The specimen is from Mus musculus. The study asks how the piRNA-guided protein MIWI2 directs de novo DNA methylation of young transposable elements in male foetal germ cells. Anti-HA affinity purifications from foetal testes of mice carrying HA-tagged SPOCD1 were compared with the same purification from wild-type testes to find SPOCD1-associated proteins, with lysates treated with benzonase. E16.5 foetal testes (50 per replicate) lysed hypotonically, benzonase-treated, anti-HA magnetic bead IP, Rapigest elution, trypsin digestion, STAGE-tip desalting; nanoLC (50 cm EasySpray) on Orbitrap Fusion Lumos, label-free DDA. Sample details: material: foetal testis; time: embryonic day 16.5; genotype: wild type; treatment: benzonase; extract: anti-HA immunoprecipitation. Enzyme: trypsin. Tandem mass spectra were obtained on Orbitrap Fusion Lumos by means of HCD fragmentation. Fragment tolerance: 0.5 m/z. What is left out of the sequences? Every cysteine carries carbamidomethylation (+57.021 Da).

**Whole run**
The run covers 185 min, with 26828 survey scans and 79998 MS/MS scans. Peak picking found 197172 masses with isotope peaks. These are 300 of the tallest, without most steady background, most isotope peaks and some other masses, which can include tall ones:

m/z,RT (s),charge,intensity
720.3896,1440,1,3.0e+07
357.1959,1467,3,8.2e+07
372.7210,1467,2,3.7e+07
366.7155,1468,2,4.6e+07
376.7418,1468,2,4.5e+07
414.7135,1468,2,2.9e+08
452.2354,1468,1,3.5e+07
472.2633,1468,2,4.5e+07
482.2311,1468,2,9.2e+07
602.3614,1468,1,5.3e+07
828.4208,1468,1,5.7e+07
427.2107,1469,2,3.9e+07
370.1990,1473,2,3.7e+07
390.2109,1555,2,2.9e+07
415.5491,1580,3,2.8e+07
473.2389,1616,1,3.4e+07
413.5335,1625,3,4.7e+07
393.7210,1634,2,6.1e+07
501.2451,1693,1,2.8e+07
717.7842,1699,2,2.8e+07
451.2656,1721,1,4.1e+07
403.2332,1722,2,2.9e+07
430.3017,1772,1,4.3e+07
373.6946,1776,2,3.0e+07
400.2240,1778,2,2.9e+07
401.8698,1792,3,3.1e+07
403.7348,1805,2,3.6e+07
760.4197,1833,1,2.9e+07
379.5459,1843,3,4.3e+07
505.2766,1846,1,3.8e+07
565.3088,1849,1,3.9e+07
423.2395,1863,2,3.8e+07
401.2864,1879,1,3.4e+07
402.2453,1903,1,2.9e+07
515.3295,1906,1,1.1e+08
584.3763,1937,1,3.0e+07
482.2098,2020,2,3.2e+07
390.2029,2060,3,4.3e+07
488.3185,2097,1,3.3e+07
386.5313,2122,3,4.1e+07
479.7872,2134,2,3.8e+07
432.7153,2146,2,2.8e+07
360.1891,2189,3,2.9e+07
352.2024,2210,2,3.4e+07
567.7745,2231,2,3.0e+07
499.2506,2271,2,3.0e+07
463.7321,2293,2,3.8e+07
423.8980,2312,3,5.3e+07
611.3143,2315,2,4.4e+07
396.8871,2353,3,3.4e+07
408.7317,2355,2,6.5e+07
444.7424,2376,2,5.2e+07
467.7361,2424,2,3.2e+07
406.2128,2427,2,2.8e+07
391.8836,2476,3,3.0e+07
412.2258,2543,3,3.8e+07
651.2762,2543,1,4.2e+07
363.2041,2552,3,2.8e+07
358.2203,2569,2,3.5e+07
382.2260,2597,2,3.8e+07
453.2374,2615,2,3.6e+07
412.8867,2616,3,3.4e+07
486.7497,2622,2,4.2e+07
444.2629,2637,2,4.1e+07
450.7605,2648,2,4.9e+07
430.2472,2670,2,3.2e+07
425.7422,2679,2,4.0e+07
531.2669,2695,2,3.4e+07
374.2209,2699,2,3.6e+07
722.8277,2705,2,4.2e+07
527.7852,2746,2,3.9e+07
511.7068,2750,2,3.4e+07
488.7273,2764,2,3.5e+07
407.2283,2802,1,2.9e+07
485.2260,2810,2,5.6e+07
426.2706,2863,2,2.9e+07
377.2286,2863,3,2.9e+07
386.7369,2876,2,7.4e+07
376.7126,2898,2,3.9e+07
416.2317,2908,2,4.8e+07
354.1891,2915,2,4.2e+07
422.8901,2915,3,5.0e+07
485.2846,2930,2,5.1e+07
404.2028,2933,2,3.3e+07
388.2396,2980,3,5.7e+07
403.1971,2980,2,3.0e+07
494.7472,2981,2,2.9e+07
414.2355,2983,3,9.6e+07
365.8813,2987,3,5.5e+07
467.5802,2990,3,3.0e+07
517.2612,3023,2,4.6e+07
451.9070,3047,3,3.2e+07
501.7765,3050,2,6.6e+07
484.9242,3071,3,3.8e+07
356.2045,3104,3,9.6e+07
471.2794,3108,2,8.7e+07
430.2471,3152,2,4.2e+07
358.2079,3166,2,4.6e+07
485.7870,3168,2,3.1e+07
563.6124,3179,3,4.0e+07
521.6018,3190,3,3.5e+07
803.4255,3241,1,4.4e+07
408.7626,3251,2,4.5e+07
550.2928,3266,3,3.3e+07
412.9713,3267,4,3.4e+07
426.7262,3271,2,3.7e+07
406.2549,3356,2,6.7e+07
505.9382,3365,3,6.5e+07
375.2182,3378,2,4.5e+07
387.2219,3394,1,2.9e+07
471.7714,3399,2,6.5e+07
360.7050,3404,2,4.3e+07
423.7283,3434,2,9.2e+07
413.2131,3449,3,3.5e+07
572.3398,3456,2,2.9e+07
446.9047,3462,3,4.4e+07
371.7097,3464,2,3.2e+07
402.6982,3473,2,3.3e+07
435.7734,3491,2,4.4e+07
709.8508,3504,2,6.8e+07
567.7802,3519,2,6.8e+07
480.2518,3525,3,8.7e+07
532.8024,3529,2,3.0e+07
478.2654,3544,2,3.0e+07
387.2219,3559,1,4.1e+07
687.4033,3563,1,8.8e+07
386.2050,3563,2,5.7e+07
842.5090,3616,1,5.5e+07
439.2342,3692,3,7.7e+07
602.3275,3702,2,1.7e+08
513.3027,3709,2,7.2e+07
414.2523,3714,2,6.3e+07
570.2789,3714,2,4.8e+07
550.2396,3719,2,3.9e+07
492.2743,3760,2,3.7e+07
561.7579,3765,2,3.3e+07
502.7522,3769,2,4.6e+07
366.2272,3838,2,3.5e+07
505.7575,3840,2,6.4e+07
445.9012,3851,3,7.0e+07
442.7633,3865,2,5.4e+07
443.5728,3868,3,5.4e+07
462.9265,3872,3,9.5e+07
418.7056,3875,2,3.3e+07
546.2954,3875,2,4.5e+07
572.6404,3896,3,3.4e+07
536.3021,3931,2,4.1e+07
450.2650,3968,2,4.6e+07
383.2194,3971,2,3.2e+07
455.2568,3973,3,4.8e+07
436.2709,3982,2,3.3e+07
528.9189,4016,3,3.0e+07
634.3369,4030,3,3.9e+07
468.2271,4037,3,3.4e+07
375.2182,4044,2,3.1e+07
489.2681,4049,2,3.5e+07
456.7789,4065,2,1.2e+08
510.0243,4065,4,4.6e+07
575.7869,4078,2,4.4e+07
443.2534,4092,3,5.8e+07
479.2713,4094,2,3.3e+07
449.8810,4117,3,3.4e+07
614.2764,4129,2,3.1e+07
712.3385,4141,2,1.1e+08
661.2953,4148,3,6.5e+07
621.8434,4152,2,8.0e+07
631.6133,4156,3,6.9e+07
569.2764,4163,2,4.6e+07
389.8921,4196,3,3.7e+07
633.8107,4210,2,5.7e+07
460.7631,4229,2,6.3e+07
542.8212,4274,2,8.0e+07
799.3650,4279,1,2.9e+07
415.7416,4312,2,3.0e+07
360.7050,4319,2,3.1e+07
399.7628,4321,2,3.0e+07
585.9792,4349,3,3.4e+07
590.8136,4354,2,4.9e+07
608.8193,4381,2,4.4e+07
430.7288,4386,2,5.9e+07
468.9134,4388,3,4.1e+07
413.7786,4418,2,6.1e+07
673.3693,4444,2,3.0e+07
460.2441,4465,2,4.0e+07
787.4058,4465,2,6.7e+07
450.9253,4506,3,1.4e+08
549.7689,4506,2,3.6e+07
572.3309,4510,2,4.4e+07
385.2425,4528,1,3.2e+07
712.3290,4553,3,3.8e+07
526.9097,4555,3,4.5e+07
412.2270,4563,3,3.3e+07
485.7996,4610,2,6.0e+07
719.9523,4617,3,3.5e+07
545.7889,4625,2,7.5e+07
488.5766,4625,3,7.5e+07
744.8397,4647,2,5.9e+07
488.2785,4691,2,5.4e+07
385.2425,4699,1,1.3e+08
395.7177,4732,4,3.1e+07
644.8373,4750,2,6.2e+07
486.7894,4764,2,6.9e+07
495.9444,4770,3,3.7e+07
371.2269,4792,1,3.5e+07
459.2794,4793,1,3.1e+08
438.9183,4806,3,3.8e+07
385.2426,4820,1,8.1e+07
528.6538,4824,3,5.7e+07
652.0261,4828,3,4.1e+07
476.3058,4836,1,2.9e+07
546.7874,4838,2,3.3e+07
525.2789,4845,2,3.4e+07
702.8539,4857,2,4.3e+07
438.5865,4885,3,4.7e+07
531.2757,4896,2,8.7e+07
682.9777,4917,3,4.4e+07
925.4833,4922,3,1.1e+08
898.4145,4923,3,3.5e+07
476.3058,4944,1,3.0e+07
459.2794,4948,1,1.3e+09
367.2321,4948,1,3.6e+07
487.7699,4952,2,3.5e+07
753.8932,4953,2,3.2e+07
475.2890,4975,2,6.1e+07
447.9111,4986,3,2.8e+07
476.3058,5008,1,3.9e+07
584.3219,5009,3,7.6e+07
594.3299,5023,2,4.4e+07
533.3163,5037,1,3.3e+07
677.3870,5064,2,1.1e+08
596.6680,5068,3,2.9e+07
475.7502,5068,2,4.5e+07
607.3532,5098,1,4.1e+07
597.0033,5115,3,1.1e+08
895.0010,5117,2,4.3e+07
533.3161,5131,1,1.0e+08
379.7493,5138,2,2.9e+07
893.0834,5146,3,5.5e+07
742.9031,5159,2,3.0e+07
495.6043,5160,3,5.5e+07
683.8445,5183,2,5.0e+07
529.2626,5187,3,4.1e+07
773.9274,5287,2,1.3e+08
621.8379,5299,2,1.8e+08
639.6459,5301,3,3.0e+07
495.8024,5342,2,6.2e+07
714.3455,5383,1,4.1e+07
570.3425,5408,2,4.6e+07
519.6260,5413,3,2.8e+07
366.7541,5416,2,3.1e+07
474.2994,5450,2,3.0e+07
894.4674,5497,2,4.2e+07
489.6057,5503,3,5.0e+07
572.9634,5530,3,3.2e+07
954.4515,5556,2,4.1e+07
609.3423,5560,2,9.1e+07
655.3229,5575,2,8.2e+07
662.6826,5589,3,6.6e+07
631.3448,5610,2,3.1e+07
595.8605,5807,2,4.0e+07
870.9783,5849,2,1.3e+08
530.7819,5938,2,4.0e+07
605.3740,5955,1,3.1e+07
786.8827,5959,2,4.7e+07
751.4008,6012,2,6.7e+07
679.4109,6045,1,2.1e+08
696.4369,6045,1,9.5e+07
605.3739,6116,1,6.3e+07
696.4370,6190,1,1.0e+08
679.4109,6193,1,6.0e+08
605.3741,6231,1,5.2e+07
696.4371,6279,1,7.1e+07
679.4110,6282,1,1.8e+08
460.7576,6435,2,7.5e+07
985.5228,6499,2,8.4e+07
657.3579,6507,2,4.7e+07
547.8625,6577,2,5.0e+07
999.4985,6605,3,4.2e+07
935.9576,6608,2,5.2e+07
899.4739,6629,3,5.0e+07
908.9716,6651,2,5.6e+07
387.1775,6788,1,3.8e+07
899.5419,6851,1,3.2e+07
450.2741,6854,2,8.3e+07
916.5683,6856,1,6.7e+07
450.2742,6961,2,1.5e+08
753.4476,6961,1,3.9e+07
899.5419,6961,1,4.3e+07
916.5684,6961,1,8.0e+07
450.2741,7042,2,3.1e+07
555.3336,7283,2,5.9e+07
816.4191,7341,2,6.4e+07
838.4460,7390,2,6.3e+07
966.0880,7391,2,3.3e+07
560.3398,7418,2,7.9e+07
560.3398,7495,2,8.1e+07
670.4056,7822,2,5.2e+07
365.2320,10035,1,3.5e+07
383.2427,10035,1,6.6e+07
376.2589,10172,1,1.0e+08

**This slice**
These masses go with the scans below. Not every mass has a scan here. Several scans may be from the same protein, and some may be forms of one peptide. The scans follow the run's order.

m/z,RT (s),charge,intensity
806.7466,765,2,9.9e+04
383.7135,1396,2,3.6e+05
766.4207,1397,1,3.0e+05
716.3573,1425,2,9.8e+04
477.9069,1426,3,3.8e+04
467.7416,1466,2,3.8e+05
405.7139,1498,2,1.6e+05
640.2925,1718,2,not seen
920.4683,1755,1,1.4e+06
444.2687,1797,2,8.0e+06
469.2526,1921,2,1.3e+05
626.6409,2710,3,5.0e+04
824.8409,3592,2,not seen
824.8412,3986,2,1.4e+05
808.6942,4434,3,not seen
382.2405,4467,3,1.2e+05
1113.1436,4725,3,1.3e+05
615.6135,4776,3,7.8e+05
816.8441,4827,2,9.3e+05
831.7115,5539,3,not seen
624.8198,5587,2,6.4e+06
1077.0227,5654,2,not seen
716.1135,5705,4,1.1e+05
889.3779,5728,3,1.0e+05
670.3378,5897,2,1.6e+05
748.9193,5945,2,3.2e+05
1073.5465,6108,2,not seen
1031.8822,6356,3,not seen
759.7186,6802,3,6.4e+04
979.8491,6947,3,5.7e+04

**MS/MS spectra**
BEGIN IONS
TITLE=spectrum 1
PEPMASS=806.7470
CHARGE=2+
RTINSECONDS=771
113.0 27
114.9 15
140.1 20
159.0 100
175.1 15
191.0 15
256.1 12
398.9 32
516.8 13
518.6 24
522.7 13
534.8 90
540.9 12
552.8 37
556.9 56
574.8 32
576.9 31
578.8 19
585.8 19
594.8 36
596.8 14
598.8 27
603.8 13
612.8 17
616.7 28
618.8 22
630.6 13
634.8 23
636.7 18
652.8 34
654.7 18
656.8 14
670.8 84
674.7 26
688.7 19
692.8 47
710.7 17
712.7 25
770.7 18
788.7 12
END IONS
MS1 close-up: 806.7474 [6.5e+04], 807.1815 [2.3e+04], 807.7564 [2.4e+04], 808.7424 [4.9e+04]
Fragment ions: no assignments
Rank 1: not identified

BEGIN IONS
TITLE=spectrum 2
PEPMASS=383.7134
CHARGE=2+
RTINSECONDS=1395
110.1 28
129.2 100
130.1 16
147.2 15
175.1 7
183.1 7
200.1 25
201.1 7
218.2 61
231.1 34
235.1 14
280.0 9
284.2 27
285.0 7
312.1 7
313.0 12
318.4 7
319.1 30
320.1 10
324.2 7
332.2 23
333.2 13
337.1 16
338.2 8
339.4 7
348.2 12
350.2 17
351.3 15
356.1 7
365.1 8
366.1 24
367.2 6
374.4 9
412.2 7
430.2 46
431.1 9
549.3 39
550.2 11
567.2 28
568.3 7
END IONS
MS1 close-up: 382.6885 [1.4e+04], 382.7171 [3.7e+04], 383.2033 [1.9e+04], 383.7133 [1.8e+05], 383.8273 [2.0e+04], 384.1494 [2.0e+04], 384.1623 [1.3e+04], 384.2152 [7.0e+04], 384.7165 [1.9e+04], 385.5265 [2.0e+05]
Fragment ions: 147.2 [y1], 218.2 [y2], 430.2 [y4], 567.2 [y5], 284.2 [y5++], 348.2 [y6++], 200.1 [b2], 337.1 [b3], 549.3 [b5], 129.2 [y1-H2O], 412.2 [y4-H2O], 183.1 [b2-NH3], 110.1 [immonium H], 431.1 [y4 isotope], 550.2 [b5 isotope], 568.3 [y5 isotope]
Rank 1: AKHPDAK (prob. 99%)

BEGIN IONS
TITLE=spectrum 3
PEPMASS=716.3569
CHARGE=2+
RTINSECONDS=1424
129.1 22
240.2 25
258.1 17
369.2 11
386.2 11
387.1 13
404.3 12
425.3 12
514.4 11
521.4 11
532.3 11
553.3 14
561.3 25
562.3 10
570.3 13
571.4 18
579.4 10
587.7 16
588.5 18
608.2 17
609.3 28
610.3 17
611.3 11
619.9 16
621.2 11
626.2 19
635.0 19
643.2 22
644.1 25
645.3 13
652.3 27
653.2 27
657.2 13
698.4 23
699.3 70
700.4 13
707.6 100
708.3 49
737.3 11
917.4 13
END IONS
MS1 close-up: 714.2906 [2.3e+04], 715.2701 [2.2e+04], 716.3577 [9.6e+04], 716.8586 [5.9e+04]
Fragment ions: 404.3 [y3], 532.3 [y4], 917.4 [y7], 258.1 [b2], 387.1 [b3], 644.1 [b5], 129.1 [y1-H2O], 240.2 [b2-H2O], 369.2 [b3-H2O], 626.2 [b5-H2O], 707.6 [p-H2O++], 708.3 [p-NH3++]
Rank 1: EQEKEQQKQEK (prob. 99%)

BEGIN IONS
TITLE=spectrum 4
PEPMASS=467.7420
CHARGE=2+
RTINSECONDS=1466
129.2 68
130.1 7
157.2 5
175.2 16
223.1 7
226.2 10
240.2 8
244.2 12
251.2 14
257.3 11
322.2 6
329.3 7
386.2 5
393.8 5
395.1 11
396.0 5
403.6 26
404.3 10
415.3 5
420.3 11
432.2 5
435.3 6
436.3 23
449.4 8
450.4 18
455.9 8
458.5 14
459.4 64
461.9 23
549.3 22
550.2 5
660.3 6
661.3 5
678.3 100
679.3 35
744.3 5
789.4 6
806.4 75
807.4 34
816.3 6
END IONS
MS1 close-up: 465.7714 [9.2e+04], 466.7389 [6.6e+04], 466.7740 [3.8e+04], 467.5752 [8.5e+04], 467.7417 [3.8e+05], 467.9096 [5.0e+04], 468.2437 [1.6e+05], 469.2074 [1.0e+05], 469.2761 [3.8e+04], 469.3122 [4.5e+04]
Fragment ions: 175.2 [y1], 420.3 [y3], 549.3 [y4], 678.3 [y5], 806.4 [y6], 403.6 [y6++], 257.3 [b2], 386.2 [b3], 157.2 [y1-H2O], 660.3 [y5-H2O], 789.4 [y6-NH3], 240.2 [b2-NH3], 550.2 [y4 isotope], 679.3 [y5 isotope], 807.4 [y6 isotope]
Rank 1: KKEEMNR (prob. 99%)

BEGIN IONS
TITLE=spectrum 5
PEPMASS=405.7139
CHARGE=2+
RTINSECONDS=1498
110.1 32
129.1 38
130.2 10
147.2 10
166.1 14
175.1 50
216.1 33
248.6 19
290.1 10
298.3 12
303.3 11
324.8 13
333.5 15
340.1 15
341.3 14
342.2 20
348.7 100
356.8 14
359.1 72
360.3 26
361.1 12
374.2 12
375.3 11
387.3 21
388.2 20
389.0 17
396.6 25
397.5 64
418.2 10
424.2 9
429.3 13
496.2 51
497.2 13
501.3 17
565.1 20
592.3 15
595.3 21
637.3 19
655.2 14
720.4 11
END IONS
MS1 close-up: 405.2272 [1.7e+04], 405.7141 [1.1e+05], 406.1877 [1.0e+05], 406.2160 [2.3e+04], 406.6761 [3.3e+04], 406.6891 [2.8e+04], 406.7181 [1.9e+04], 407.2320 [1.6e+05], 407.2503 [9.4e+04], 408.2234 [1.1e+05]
Fragment ions: 175.1 [y1], 359.1 [y3], 496.2 [y4], 248.6 [y4++], 595.3 [y5], 298.3 [y5++], 216.1 [b2], 424.2 [a4], 396.6 [p-H2O++], 110.1 [immonium H], 497.2 [y4 isotope]
Rank 1: TNVHPSR (prob. 65%); something unlisted (prob. 35%)

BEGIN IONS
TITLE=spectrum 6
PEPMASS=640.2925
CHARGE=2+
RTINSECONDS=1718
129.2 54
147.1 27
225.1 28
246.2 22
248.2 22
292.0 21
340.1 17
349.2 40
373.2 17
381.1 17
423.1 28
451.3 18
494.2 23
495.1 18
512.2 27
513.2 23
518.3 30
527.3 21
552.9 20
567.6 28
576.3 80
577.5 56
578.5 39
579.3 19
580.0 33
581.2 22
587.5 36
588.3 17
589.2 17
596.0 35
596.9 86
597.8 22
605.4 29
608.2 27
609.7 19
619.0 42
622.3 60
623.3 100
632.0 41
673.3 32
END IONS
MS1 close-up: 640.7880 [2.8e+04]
Fragment ions: 147.1 [y1], 512.2 [y8++], 576.3 [y9++], 129.2 [y1-H2O]
Rank 1: KQGCIEEQCK (prob. 90%)

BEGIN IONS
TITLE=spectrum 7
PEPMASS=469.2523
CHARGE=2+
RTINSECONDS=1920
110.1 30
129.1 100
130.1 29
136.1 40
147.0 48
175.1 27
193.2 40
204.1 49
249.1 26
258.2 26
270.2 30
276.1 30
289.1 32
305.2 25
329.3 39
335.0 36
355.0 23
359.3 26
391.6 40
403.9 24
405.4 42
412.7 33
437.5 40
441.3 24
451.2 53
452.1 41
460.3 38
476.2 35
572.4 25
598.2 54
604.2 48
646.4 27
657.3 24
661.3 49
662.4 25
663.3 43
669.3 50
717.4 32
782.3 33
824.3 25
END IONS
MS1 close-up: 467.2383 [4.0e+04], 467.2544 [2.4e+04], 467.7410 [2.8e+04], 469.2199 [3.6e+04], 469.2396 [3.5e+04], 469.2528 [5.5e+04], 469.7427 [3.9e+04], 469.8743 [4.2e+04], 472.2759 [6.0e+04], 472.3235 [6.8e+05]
Fragment ions: 147.0 [y1], 276.1 [y2], 476.2 [y4], 604.2 [y5], 717.4 [y6], 359.3 [y6++], 129.1 [y1-H2O], 258.2 [y2-H2O], 193.2 [a2], 460.3 [p-H2O++], 136.1 [immonium Y]
Rank 1: GYIKAEEK (prob. 90%)

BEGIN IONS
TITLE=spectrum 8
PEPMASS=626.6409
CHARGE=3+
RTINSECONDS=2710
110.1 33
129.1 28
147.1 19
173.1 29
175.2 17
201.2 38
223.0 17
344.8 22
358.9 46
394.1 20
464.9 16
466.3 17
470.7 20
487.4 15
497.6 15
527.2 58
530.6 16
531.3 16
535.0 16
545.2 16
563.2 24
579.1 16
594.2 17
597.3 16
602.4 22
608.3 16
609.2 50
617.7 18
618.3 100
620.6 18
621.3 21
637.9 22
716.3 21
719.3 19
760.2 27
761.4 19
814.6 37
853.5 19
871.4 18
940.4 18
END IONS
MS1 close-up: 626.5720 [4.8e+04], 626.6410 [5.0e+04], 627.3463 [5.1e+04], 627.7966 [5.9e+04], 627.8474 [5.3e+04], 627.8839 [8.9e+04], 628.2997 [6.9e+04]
Fragment ions: 175.2 [y1], 719.3 [y6], 814.6 [y15++], 871.4 [y16++], 579.1 [b5], 716.3 [b6], 358.9 [b6++], 394.1 [b7++], 466.3 [b9++], 637.9 [b12++], 223.0 [a2], 110.1 [immonium H]
Rank 1: HLAQEHAGSEVDLSTQR (prob. 99%)

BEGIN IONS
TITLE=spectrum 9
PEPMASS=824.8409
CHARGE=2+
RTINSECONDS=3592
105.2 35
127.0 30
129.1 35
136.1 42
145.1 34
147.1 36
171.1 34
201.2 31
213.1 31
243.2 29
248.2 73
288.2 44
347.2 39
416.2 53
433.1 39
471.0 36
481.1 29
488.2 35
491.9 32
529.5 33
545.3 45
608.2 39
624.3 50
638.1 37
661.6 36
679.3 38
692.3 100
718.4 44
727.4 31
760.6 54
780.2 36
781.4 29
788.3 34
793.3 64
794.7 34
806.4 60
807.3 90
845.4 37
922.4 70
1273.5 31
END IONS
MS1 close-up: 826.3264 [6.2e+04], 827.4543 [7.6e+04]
Fragment ions: 288.2 [y2], 416.2 [y3], 545.3 [y4], 692.3 [y5], 793.3 [y6], 922.4 [y7], 1273.5 [y10], 248.2 [b2], 433.1 [b4], 136.1 [immonium Y]
Rank 1: SCQGMYETM[Oxidation]EQLR (prob. 99%)

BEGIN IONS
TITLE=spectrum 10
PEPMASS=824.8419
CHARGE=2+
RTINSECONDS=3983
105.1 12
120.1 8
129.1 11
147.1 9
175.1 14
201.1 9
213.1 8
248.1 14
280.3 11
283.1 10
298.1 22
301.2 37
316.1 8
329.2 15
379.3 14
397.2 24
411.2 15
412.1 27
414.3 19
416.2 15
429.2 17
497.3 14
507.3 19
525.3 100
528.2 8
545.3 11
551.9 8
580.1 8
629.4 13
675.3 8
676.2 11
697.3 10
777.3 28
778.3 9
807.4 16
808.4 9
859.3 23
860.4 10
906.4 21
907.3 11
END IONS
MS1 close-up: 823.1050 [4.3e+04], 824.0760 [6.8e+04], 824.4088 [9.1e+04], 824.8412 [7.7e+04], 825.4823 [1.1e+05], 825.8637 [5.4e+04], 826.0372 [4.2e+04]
Same precursor as scan 9, but 7 min later. A modification may sit on another residue here, which would move the fragments between the two sites. Shared peaks include that scan's b2, y3 and y4.
Fragment ions: 175.1 [y1], 416.2 [y3], 545.3 [y4], 676.2 [y5], 777.3 [y6], 906.4 [y7], 248.1 [b2], 580.1 [b5], 528.2 [y4-NH3], 778.3 [y6 isotope], 907.3 [y7 isotope]
Rank 1: SCQGM[Oxidation]YETMEQLR (prob. 99%)

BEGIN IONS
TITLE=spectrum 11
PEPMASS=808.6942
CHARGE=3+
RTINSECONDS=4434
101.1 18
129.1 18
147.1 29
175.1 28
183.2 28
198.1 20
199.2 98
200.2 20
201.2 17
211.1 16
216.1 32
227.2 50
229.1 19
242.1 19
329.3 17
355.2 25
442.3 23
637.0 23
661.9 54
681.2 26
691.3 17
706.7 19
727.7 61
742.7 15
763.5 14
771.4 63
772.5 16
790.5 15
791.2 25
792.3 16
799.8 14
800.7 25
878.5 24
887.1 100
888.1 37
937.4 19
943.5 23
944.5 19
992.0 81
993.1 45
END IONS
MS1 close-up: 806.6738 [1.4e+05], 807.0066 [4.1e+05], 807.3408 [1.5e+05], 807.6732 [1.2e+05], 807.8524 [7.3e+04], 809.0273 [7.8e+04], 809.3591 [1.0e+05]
Fragment ions: 175.1 [y1], 681.2 [y4], 937.4 [y6], 742.7 [y11++], 771.4 [y12++], 887.1 [y14++], 992.0 [y16++], 661.9 [y16+++], 227.2 [b2], 355.2 [b3], 442.3 [b4], 791.2 [y5-H2O], 199.2 [a2], 943.5 [y15++ or b17-H2O++], 792.3 [y5-H2O isotope]
Rank 1: LLQSPLCAGCGSDKQQCWCR (prob. 99%)

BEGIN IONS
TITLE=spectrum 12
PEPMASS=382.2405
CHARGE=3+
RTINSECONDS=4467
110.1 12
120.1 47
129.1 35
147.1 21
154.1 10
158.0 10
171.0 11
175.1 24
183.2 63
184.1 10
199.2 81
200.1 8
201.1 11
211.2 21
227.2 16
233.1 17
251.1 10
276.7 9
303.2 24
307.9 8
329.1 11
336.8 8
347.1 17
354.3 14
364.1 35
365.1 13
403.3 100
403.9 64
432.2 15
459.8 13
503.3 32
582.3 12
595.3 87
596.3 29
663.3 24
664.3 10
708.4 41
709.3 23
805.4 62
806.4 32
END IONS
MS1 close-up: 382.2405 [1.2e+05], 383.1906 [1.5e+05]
Fragment ions: 175.1 [y1], 303.2 [y2], 432.2 [y3], 595.3 [y4], 708.4 [y5], 805.4 [y6], 403.3 [y6++], 459.8 [y7++], 227.2 [b2], 158.0 [y1-NH3], 199.2 [a2], 596.3 [y4 isotope], 709.3 [y5 isotope], 806.4 [y6 isotope]
Rank 1: LIIPIYEKR (prob. 99%)

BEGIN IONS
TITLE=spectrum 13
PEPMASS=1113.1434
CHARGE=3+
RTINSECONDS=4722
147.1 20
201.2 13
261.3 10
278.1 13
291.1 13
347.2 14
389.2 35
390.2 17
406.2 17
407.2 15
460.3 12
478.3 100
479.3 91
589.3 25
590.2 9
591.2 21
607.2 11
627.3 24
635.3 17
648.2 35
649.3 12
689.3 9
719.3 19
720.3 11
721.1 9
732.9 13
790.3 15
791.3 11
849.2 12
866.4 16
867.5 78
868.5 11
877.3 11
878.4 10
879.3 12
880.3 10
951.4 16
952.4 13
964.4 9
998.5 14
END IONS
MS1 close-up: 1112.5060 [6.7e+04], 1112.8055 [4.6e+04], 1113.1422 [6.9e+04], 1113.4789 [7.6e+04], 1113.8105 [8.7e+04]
Fragment ions: 406.2 [y4], 591.2 [y6], 648.2 [y7], 719.3 [y8], 790.3 [y9], 877.3 [y10], 964.4 [y11], 689.3 [b7], 951.4 [b9], 589.3 [b11++], 389.2 [y4-NH3], 649.3 [y7 isotope], 720.3 [y8 isotope], 952.4 [b9 isotope]
Rank 1: RGSDASDFDLLETQSACSDTSESSAAGGQGSSR with an M+1 precursor (prob. 90%)

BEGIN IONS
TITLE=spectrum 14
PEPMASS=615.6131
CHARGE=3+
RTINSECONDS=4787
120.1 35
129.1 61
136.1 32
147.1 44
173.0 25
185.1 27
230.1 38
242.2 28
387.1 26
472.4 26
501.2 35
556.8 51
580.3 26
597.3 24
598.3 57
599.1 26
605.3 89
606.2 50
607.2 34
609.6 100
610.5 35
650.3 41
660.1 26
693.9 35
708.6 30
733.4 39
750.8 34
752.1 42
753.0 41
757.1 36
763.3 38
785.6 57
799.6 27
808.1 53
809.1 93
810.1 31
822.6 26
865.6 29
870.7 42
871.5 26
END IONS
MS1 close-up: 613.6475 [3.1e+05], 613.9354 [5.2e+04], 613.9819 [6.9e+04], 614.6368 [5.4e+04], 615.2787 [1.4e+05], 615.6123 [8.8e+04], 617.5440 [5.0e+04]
Fragment ions: no assignments
Rank 1: unassigned

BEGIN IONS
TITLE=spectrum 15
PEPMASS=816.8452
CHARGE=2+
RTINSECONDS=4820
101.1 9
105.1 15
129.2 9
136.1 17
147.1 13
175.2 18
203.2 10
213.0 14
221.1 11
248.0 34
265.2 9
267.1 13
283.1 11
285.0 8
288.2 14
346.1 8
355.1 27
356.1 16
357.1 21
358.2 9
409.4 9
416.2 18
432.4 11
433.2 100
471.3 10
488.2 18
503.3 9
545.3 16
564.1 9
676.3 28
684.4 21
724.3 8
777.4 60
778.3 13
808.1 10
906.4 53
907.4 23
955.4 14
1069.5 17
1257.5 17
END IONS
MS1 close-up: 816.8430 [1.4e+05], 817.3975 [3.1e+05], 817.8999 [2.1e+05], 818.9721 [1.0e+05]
Relative to scan 9, the neutral mass is about 15.99 Da lighter. The peaks in common include that scan's b2, b4, y2, y3 and y4. Moved by the same mass: scan 9's y5 to 676.3, y6 to 777.4, y7 to 906.4, y10 to 1257.5.
Fragment ions: 175.2 [y1], 288.2 [y2], 416.2 [y3], 545.3 [y4], 676.3 [y5], 777.4 [y6], 906.4 [y7], 1069.5 [y8], 1257.5 [y10], 248.0 [b2], 433.2 [b4], 564.1 [b5], 684.4 [y11-H2O++], 808.1 [p-H2O++], 136.1 [immonium Y], 778.3 [y6 isotope], 907.4 [y7 isotope]
Rank 1: SCQGMYETMEQLR (prob. 99%)

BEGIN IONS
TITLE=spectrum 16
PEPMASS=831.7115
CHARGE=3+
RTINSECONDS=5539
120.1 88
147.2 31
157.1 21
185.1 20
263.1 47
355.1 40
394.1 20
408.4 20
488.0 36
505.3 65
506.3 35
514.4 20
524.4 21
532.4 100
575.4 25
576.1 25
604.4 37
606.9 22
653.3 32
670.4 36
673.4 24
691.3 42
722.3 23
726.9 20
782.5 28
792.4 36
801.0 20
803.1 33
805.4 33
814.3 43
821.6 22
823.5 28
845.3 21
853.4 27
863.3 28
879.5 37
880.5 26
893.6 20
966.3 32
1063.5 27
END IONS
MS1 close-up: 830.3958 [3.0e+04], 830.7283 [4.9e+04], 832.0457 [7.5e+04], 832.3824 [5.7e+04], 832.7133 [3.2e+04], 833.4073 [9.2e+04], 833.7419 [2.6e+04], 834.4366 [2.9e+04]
Fragment ions: 604.4 [y6], 691.3 [y7], 792.4 [y8], 879.5 [y9], 966.3 [y10], 1063.5 [y11], 532.4 [y11++], 576.1 [y12++], 263.1 [b2], 505.3 [b4], 863.3 [b8], 157.1 [y1-H2O], 673.4 [y7-H2O], 845.3 [b8-H2O], 120.1 [immonium F], 880.5 [y9 isotope]
Rank 1: DM[Oxidation]NQPSSSFFSVSPSSTSSATVAR (prob. 90%)

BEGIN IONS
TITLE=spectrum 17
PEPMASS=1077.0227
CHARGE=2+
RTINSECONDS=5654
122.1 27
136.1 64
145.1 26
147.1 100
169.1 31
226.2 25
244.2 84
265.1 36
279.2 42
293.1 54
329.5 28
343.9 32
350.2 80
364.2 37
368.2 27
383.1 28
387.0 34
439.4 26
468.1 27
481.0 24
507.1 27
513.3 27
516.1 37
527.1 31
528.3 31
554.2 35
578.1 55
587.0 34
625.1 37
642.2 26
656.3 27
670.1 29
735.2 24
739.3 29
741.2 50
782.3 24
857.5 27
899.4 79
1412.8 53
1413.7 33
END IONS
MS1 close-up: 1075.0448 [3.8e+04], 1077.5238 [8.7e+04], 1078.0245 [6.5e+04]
Fragment ions: 147.1 [y1], 244.2 [y2], 656.3 [y6], 899.4 [y9], 1412.8 [y14], 293.1 [b2], 364.2 [b3], 527.1 [b4], 642.2 [b5], 741.2 [b6], 226.2 [y2-H2O], 265.1 [a2], 136.1 [immonium Y], 1413.7 [y14 isotope]
Rank 1: EYAYDVPTSVEGSVQNGLPK (prob. 99%)

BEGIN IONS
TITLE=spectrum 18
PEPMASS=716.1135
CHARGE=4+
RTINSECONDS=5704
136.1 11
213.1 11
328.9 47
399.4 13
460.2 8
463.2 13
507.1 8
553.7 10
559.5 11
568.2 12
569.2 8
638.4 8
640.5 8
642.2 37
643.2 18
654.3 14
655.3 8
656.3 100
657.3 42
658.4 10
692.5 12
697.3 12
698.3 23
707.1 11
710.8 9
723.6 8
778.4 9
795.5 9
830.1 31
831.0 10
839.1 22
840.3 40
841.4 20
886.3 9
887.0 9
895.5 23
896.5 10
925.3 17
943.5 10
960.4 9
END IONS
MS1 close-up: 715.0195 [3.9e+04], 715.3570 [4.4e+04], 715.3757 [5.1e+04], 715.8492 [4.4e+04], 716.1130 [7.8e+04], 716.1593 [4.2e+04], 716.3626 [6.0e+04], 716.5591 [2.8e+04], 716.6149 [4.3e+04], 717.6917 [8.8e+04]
Fragment ions: 460.2 [y4], 559.5 [y5], 656.3 [y6], 328.9 [y6++], 943.5 [y9], 840.3 [b7], 642.2 [b12++], 723.6 [b13++], 795.5 [b15++], 839.1 [b16++], 895.5 [b17++], 960.4 [b18++], 640.5 [b18+++], 638.4 [y6-H2O], 213.1 [b2-NH3], 830.1 [b16-H2O++], 136.1 [immonium Y], 657.3 [y6 isotope], 841.4 [b7 isotope]
Rank 1: KTDKYGFLGGSQYSGSLESSIPVDVAR (prob. 99%)

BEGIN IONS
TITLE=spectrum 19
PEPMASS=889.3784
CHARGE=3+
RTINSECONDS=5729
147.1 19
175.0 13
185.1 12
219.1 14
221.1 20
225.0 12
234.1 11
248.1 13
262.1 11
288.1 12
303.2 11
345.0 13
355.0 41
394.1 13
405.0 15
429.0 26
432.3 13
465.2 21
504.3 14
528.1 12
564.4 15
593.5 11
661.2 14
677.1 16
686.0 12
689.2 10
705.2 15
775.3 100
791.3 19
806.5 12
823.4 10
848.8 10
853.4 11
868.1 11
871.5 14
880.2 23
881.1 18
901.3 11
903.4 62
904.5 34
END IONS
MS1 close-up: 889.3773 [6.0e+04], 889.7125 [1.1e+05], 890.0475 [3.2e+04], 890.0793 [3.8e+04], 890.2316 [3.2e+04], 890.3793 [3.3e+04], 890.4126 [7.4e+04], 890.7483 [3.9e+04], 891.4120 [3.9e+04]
Fragment ions: 175.0 [y1], 303.2 [y2], 432.3 [y3], 705.2 [y6], 806.5 [y7], 903.4 [y8], 248.1 [b2], 686.0 [b12++], 904.5 [y8 isotope]
Rank 1: SCTTESCNFVLAMM[Oxidation]DPTTTAEQR (prob. 55%); SCTTESCNFVLAM[Oxidation]MDPTTTAEQR (prob. 35%)
The peaks do not settle the modification site.

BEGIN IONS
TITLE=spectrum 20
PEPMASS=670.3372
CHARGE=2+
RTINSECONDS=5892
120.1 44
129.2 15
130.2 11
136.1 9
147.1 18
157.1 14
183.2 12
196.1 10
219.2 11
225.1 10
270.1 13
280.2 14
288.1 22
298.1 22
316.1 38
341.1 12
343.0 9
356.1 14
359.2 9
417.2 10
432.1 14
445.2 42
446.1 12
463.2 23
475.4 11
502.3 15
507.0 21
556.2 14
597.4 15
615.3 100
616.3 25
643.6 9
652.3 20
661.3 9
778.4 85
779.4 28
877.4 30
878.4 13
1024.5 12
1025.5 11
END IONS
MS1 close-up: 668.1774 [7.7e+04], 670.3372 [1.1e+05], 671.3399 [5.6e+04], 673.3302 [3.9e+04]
Fragment ions: 147.1 [y1], 615.3 [y6], 778.4 [y7], 877.4 [y8], 1024.5 [y9], 316.1 [b2], 463.2 [b3], 298.1 [b2-H2O], 445.2 [b3-H2O], 288.1 [a2], 661.3 [p-H2O++], 120.1 [immonium F], 136.1 [immonium Y], 446.1 [b3-H2O isotope], 616.3 [y6 isotope], 779.4 [y7 isotope], 878.4 [y8 isotope]
Rank 1: EWFVYPGNSLK (prob. 99%)

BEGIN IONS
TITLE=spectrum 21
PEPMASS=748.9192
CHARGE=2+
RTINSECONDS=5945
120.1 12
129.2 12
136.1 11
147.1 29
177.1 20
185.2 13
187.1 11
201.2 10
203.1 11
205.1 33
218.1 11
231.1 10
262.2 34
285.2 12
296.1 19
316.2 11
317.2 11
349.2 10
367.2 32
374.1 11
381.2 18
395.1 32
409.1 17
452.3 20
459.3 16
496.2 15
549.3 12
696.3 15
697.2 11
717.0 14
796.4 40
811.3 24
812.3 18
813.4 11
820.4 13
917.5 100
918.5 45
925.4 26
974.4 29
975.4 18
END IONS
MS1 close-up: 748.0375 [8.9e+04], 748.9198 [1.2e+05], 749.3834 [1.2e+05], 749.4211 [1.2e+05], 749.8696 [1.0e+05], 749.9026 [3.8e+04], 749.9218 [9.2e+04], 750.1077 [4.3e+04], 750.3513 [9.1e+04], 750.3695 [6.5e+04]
Fragment ions: 147.1 [y1], 349.2 [y3], 549.3 [y5], 820.4 [y8], 917.5 [y9], 459.3 [y9++], 296.1 [b3], 395.1 [b4], 452.3 [b5], 129.2 [y1-H2O], 231.1 [y2-NH3], 367.2 [a4], 918.5 [y9 isotope]
Rank 1: [Gln->pyro-Glu]-QALVGQPASLTVTTK (prob. 99%)

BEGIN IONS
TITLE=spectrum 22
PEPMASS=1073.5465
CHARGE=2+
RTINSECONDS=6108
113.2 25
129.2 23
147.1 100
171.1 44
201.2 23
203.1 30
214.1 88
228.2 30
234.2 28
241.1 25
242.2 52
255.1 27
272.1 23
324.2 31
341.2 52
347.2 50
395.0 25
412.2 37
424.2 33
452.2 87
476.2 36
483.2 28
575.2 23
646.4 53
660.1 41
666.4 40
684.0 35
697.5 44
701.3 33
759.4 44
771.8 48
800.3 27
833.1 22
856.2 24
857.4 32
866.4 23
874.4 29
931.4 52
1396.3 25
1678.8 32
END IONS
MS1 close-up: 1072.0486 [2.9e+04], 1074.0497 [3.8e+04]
Fragment ions: 147.1 [y1], 234.2 [y2], 347.2 [y3], 476.2 [y4], 575.2 [y5], 646.4 [y6], 759.4 [y7], 874.4 [y8], 931.4 [y9], 242.2 [b2], 341.2 [b3], 412.2 [b4], 324.2 [b3-NH3], 452.2 [b5-NH3], 666.4 [b7-NH3], 214.1 [a2]
Rank 1: QIVAGLTGDSDGTGDLAVELSK (prob. 99%)

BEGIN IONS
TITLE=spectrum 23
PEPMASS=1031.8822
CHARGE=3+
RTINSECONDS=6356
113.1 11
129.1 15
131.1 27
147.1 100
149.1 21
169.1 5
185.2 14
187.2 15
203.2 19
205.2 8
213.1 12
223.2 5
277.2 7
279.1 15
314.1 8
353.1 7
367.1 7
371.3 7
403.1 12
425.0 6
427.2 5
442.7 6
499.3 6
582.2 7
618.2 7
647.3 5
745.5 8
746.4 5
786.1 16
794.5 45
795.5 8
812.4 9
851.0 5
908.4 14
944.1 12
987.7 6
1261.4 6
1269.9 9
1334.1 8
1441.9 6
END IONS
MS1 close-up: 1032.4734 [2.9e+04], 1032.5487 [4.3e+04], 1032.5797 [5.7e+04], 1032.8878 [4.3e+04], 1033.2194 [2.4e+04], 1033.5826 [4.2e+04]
Fragment ions: 618.2 [y5], 367.1 [y6++], 794.5 [y14++], 1269.9 [y23++], 1334.1 [y24++], 213.1 [b2], 427.2 [b4], 812.4 [b7], 185.2 [a2], 908.4 [y16++ or b8-NH3]
Rank 1: VITLEQQLPVSANLPPGYLNVNDAESRR (prob. 90%)

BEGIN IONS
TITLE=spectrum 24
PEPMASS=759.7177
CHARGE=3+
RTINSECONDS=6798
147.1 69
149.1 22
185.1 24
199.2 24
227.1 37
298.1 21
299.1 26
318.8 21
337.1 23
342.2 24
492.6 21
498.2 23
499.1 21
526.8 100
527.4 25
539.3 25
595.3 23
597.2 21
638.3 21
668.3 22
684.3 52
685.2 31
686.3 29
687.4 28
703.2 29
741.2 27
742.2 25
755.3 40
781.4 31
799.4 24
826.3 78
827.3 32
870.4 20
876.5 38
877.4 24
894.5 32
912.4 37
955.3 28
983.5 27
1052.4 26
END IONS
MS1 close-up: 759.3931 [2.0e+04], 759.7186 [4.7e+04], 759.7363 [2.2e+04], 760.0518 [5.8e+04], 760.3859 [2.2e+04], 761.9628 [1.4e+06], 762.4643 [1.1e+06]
Fragment ions: 498.2 [y3], 597.2 [y4], 684.3 [y5], 755.3 [y6], 826.3 [y7], 955.3 [y8], 1052.4 [y9], 526.8 [y9++], 799.4 [b7], 912.4 [b8], 983.5 [b9], 227.1 [b2-H2O], 668.3 [b6-H2O], 781.4 [b7-H2O], 894.5 [b8-H2O], 299.1 [y4++ or b3-NH3], 827.3 [y7 isotope]
Rank 1: EDAEKLLIALEPEAASVYCR (prob. 99%)

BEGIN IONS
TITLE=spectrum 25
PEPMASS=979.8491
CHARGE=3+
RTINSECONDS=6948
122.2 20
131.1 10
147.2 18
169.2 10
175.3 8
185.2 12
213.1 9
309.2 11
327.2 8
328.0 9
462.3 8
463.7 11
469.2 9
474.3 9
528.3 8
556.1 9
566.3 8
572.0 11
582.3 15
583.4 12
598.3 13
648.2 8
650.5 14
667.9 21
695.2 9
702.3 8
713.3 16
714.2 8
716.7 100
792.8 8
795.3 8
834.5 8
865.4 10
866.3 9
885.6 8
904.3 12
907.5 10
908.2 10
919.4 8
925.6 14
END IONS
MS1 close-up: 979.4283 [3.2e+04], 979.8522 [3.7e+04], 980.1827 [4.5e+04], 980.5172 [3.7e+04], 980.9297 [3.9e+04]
Compared with scan 23, the neutral mass is about 156.10 Da lighter. Recurring here: that scan's b2. Shifted by that mass, divided by the ion's charge: scan 23's y5 to 462.3 (y4 here), y14++ to 716.7 (y13++ here).
Fragment ions: 175.3 [y1], 462.3 [y4], 904.3 [y8], 667.9 [y12++], 716.7 [y13++], 865.4 [y16++], 213.1 [b2], 556.1 [b5], 925.6 [b8], 795.3 [b7-NH3], 907.5 [b8-H2O], 185.2 [a2], 528.3 [a5]
Rank 1: VITLEQQLPVSANLPPGYLNVNDAESR (prob. 90%)

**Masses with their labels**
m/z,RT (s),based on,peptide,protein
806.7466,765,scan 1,unknown,-
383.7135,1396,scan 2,AKHPDAK,Tfam
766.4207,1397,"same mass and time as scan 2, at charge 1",AKHPDAK,Tfam
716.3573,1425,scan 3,EQEKEQQKQEK,Tbc1d10b
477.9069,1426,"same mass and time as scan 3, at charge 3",EQEKEQQKQEK,Tbc1d10b
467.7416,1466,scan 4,KKEEMNR,Dnajc2
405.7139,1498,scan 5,TNVHPSR (uncertain),"Adgra3, if the peptide is right"
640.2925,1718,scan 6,KQGCIEEQCK,Dock11
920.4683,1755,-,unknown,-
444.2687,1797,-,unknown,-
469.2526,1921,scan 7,GYIKAEEK,-
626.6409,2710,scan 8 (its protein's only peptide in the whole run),HLAQEHAGSEVDLSTQR,Znf579 (rests on one peptide)
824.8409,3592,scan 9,SCQGMYETM[Oxidation]EQLR,Tbc1d10b
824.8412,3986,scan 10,SCQGM[Oxidation]YETMEQLR,Tbc1d10b
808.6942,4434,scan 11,LLQSPLCAGCGSDKQQCWCR,Anapc2
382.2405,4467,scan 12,LIIPIYEKR,Dock11 (or a close relative)
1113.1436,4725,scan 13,RGSDASDFDLLETQSACSDTSESSAAGGQGSSR with an M+1 precursor,Macf1
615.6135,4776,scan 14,unknown,-
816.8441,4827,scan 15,SCQGMYETMEQLR,Tbc1d10b
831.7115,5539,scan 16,DM[Oxidation]NQPSSSFFSVSPSSTSSATVAR,Stau2
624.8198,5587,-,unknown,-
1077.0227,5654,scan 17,EYAYDVPTSVEGSVQNGLPK,Adgra3
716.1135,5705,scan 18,KTDKYGFLGGSQYSGSLESSIPVDVAR,Tbc1d10b
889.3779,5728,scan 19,SCTTESCNFVLAMM[Oxidation]DPTTTAEQR (site uncertain),Cpt1a
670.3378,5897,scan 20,EWFVYPGNSLK,Fam120b
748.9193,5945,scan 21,[Gln->pyro-Glu]-QALVGQPASLTVTTK,Trim3
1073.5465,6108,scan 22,QIVAGLTGDSDGTGDLAVELSK,Anapc2
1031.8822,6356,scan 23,VITLEQQLPVSANLPPGYLNVNDAESRR,Dock11
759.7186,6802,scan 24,EDAEKLLIALEPEAASVYCR,Hspa12b
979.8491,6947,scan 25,VITLEQQLPVSANLPPGYLNVNDAESR,Dock11

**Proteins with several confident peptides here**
- Scans 3, 9, 10, 15 and 18: 3 peptides of TBC1 domain family member 10B (Tbc1d10b, Q8BHL3). These scans cover residues 289-315, 558-570 and 745-755 of its 798 residues.
- Scans 6, 12, 23 and 25: 4 peptides of Dedicator of cytokinesis protein 11 (Dock11, A2AF47). These scans cover residues 768-795, 1721-1729 and 1875-1884 of its 2073 residues. 1 of the peptides could also come from a close relative.
- Scans 11 and 22: 2 peptides of Anaphase-promoting complex subunit 2 (Anapc2, Q8BZQ7). These scans cover residues 230-249 and 452-473 of its 837 residues.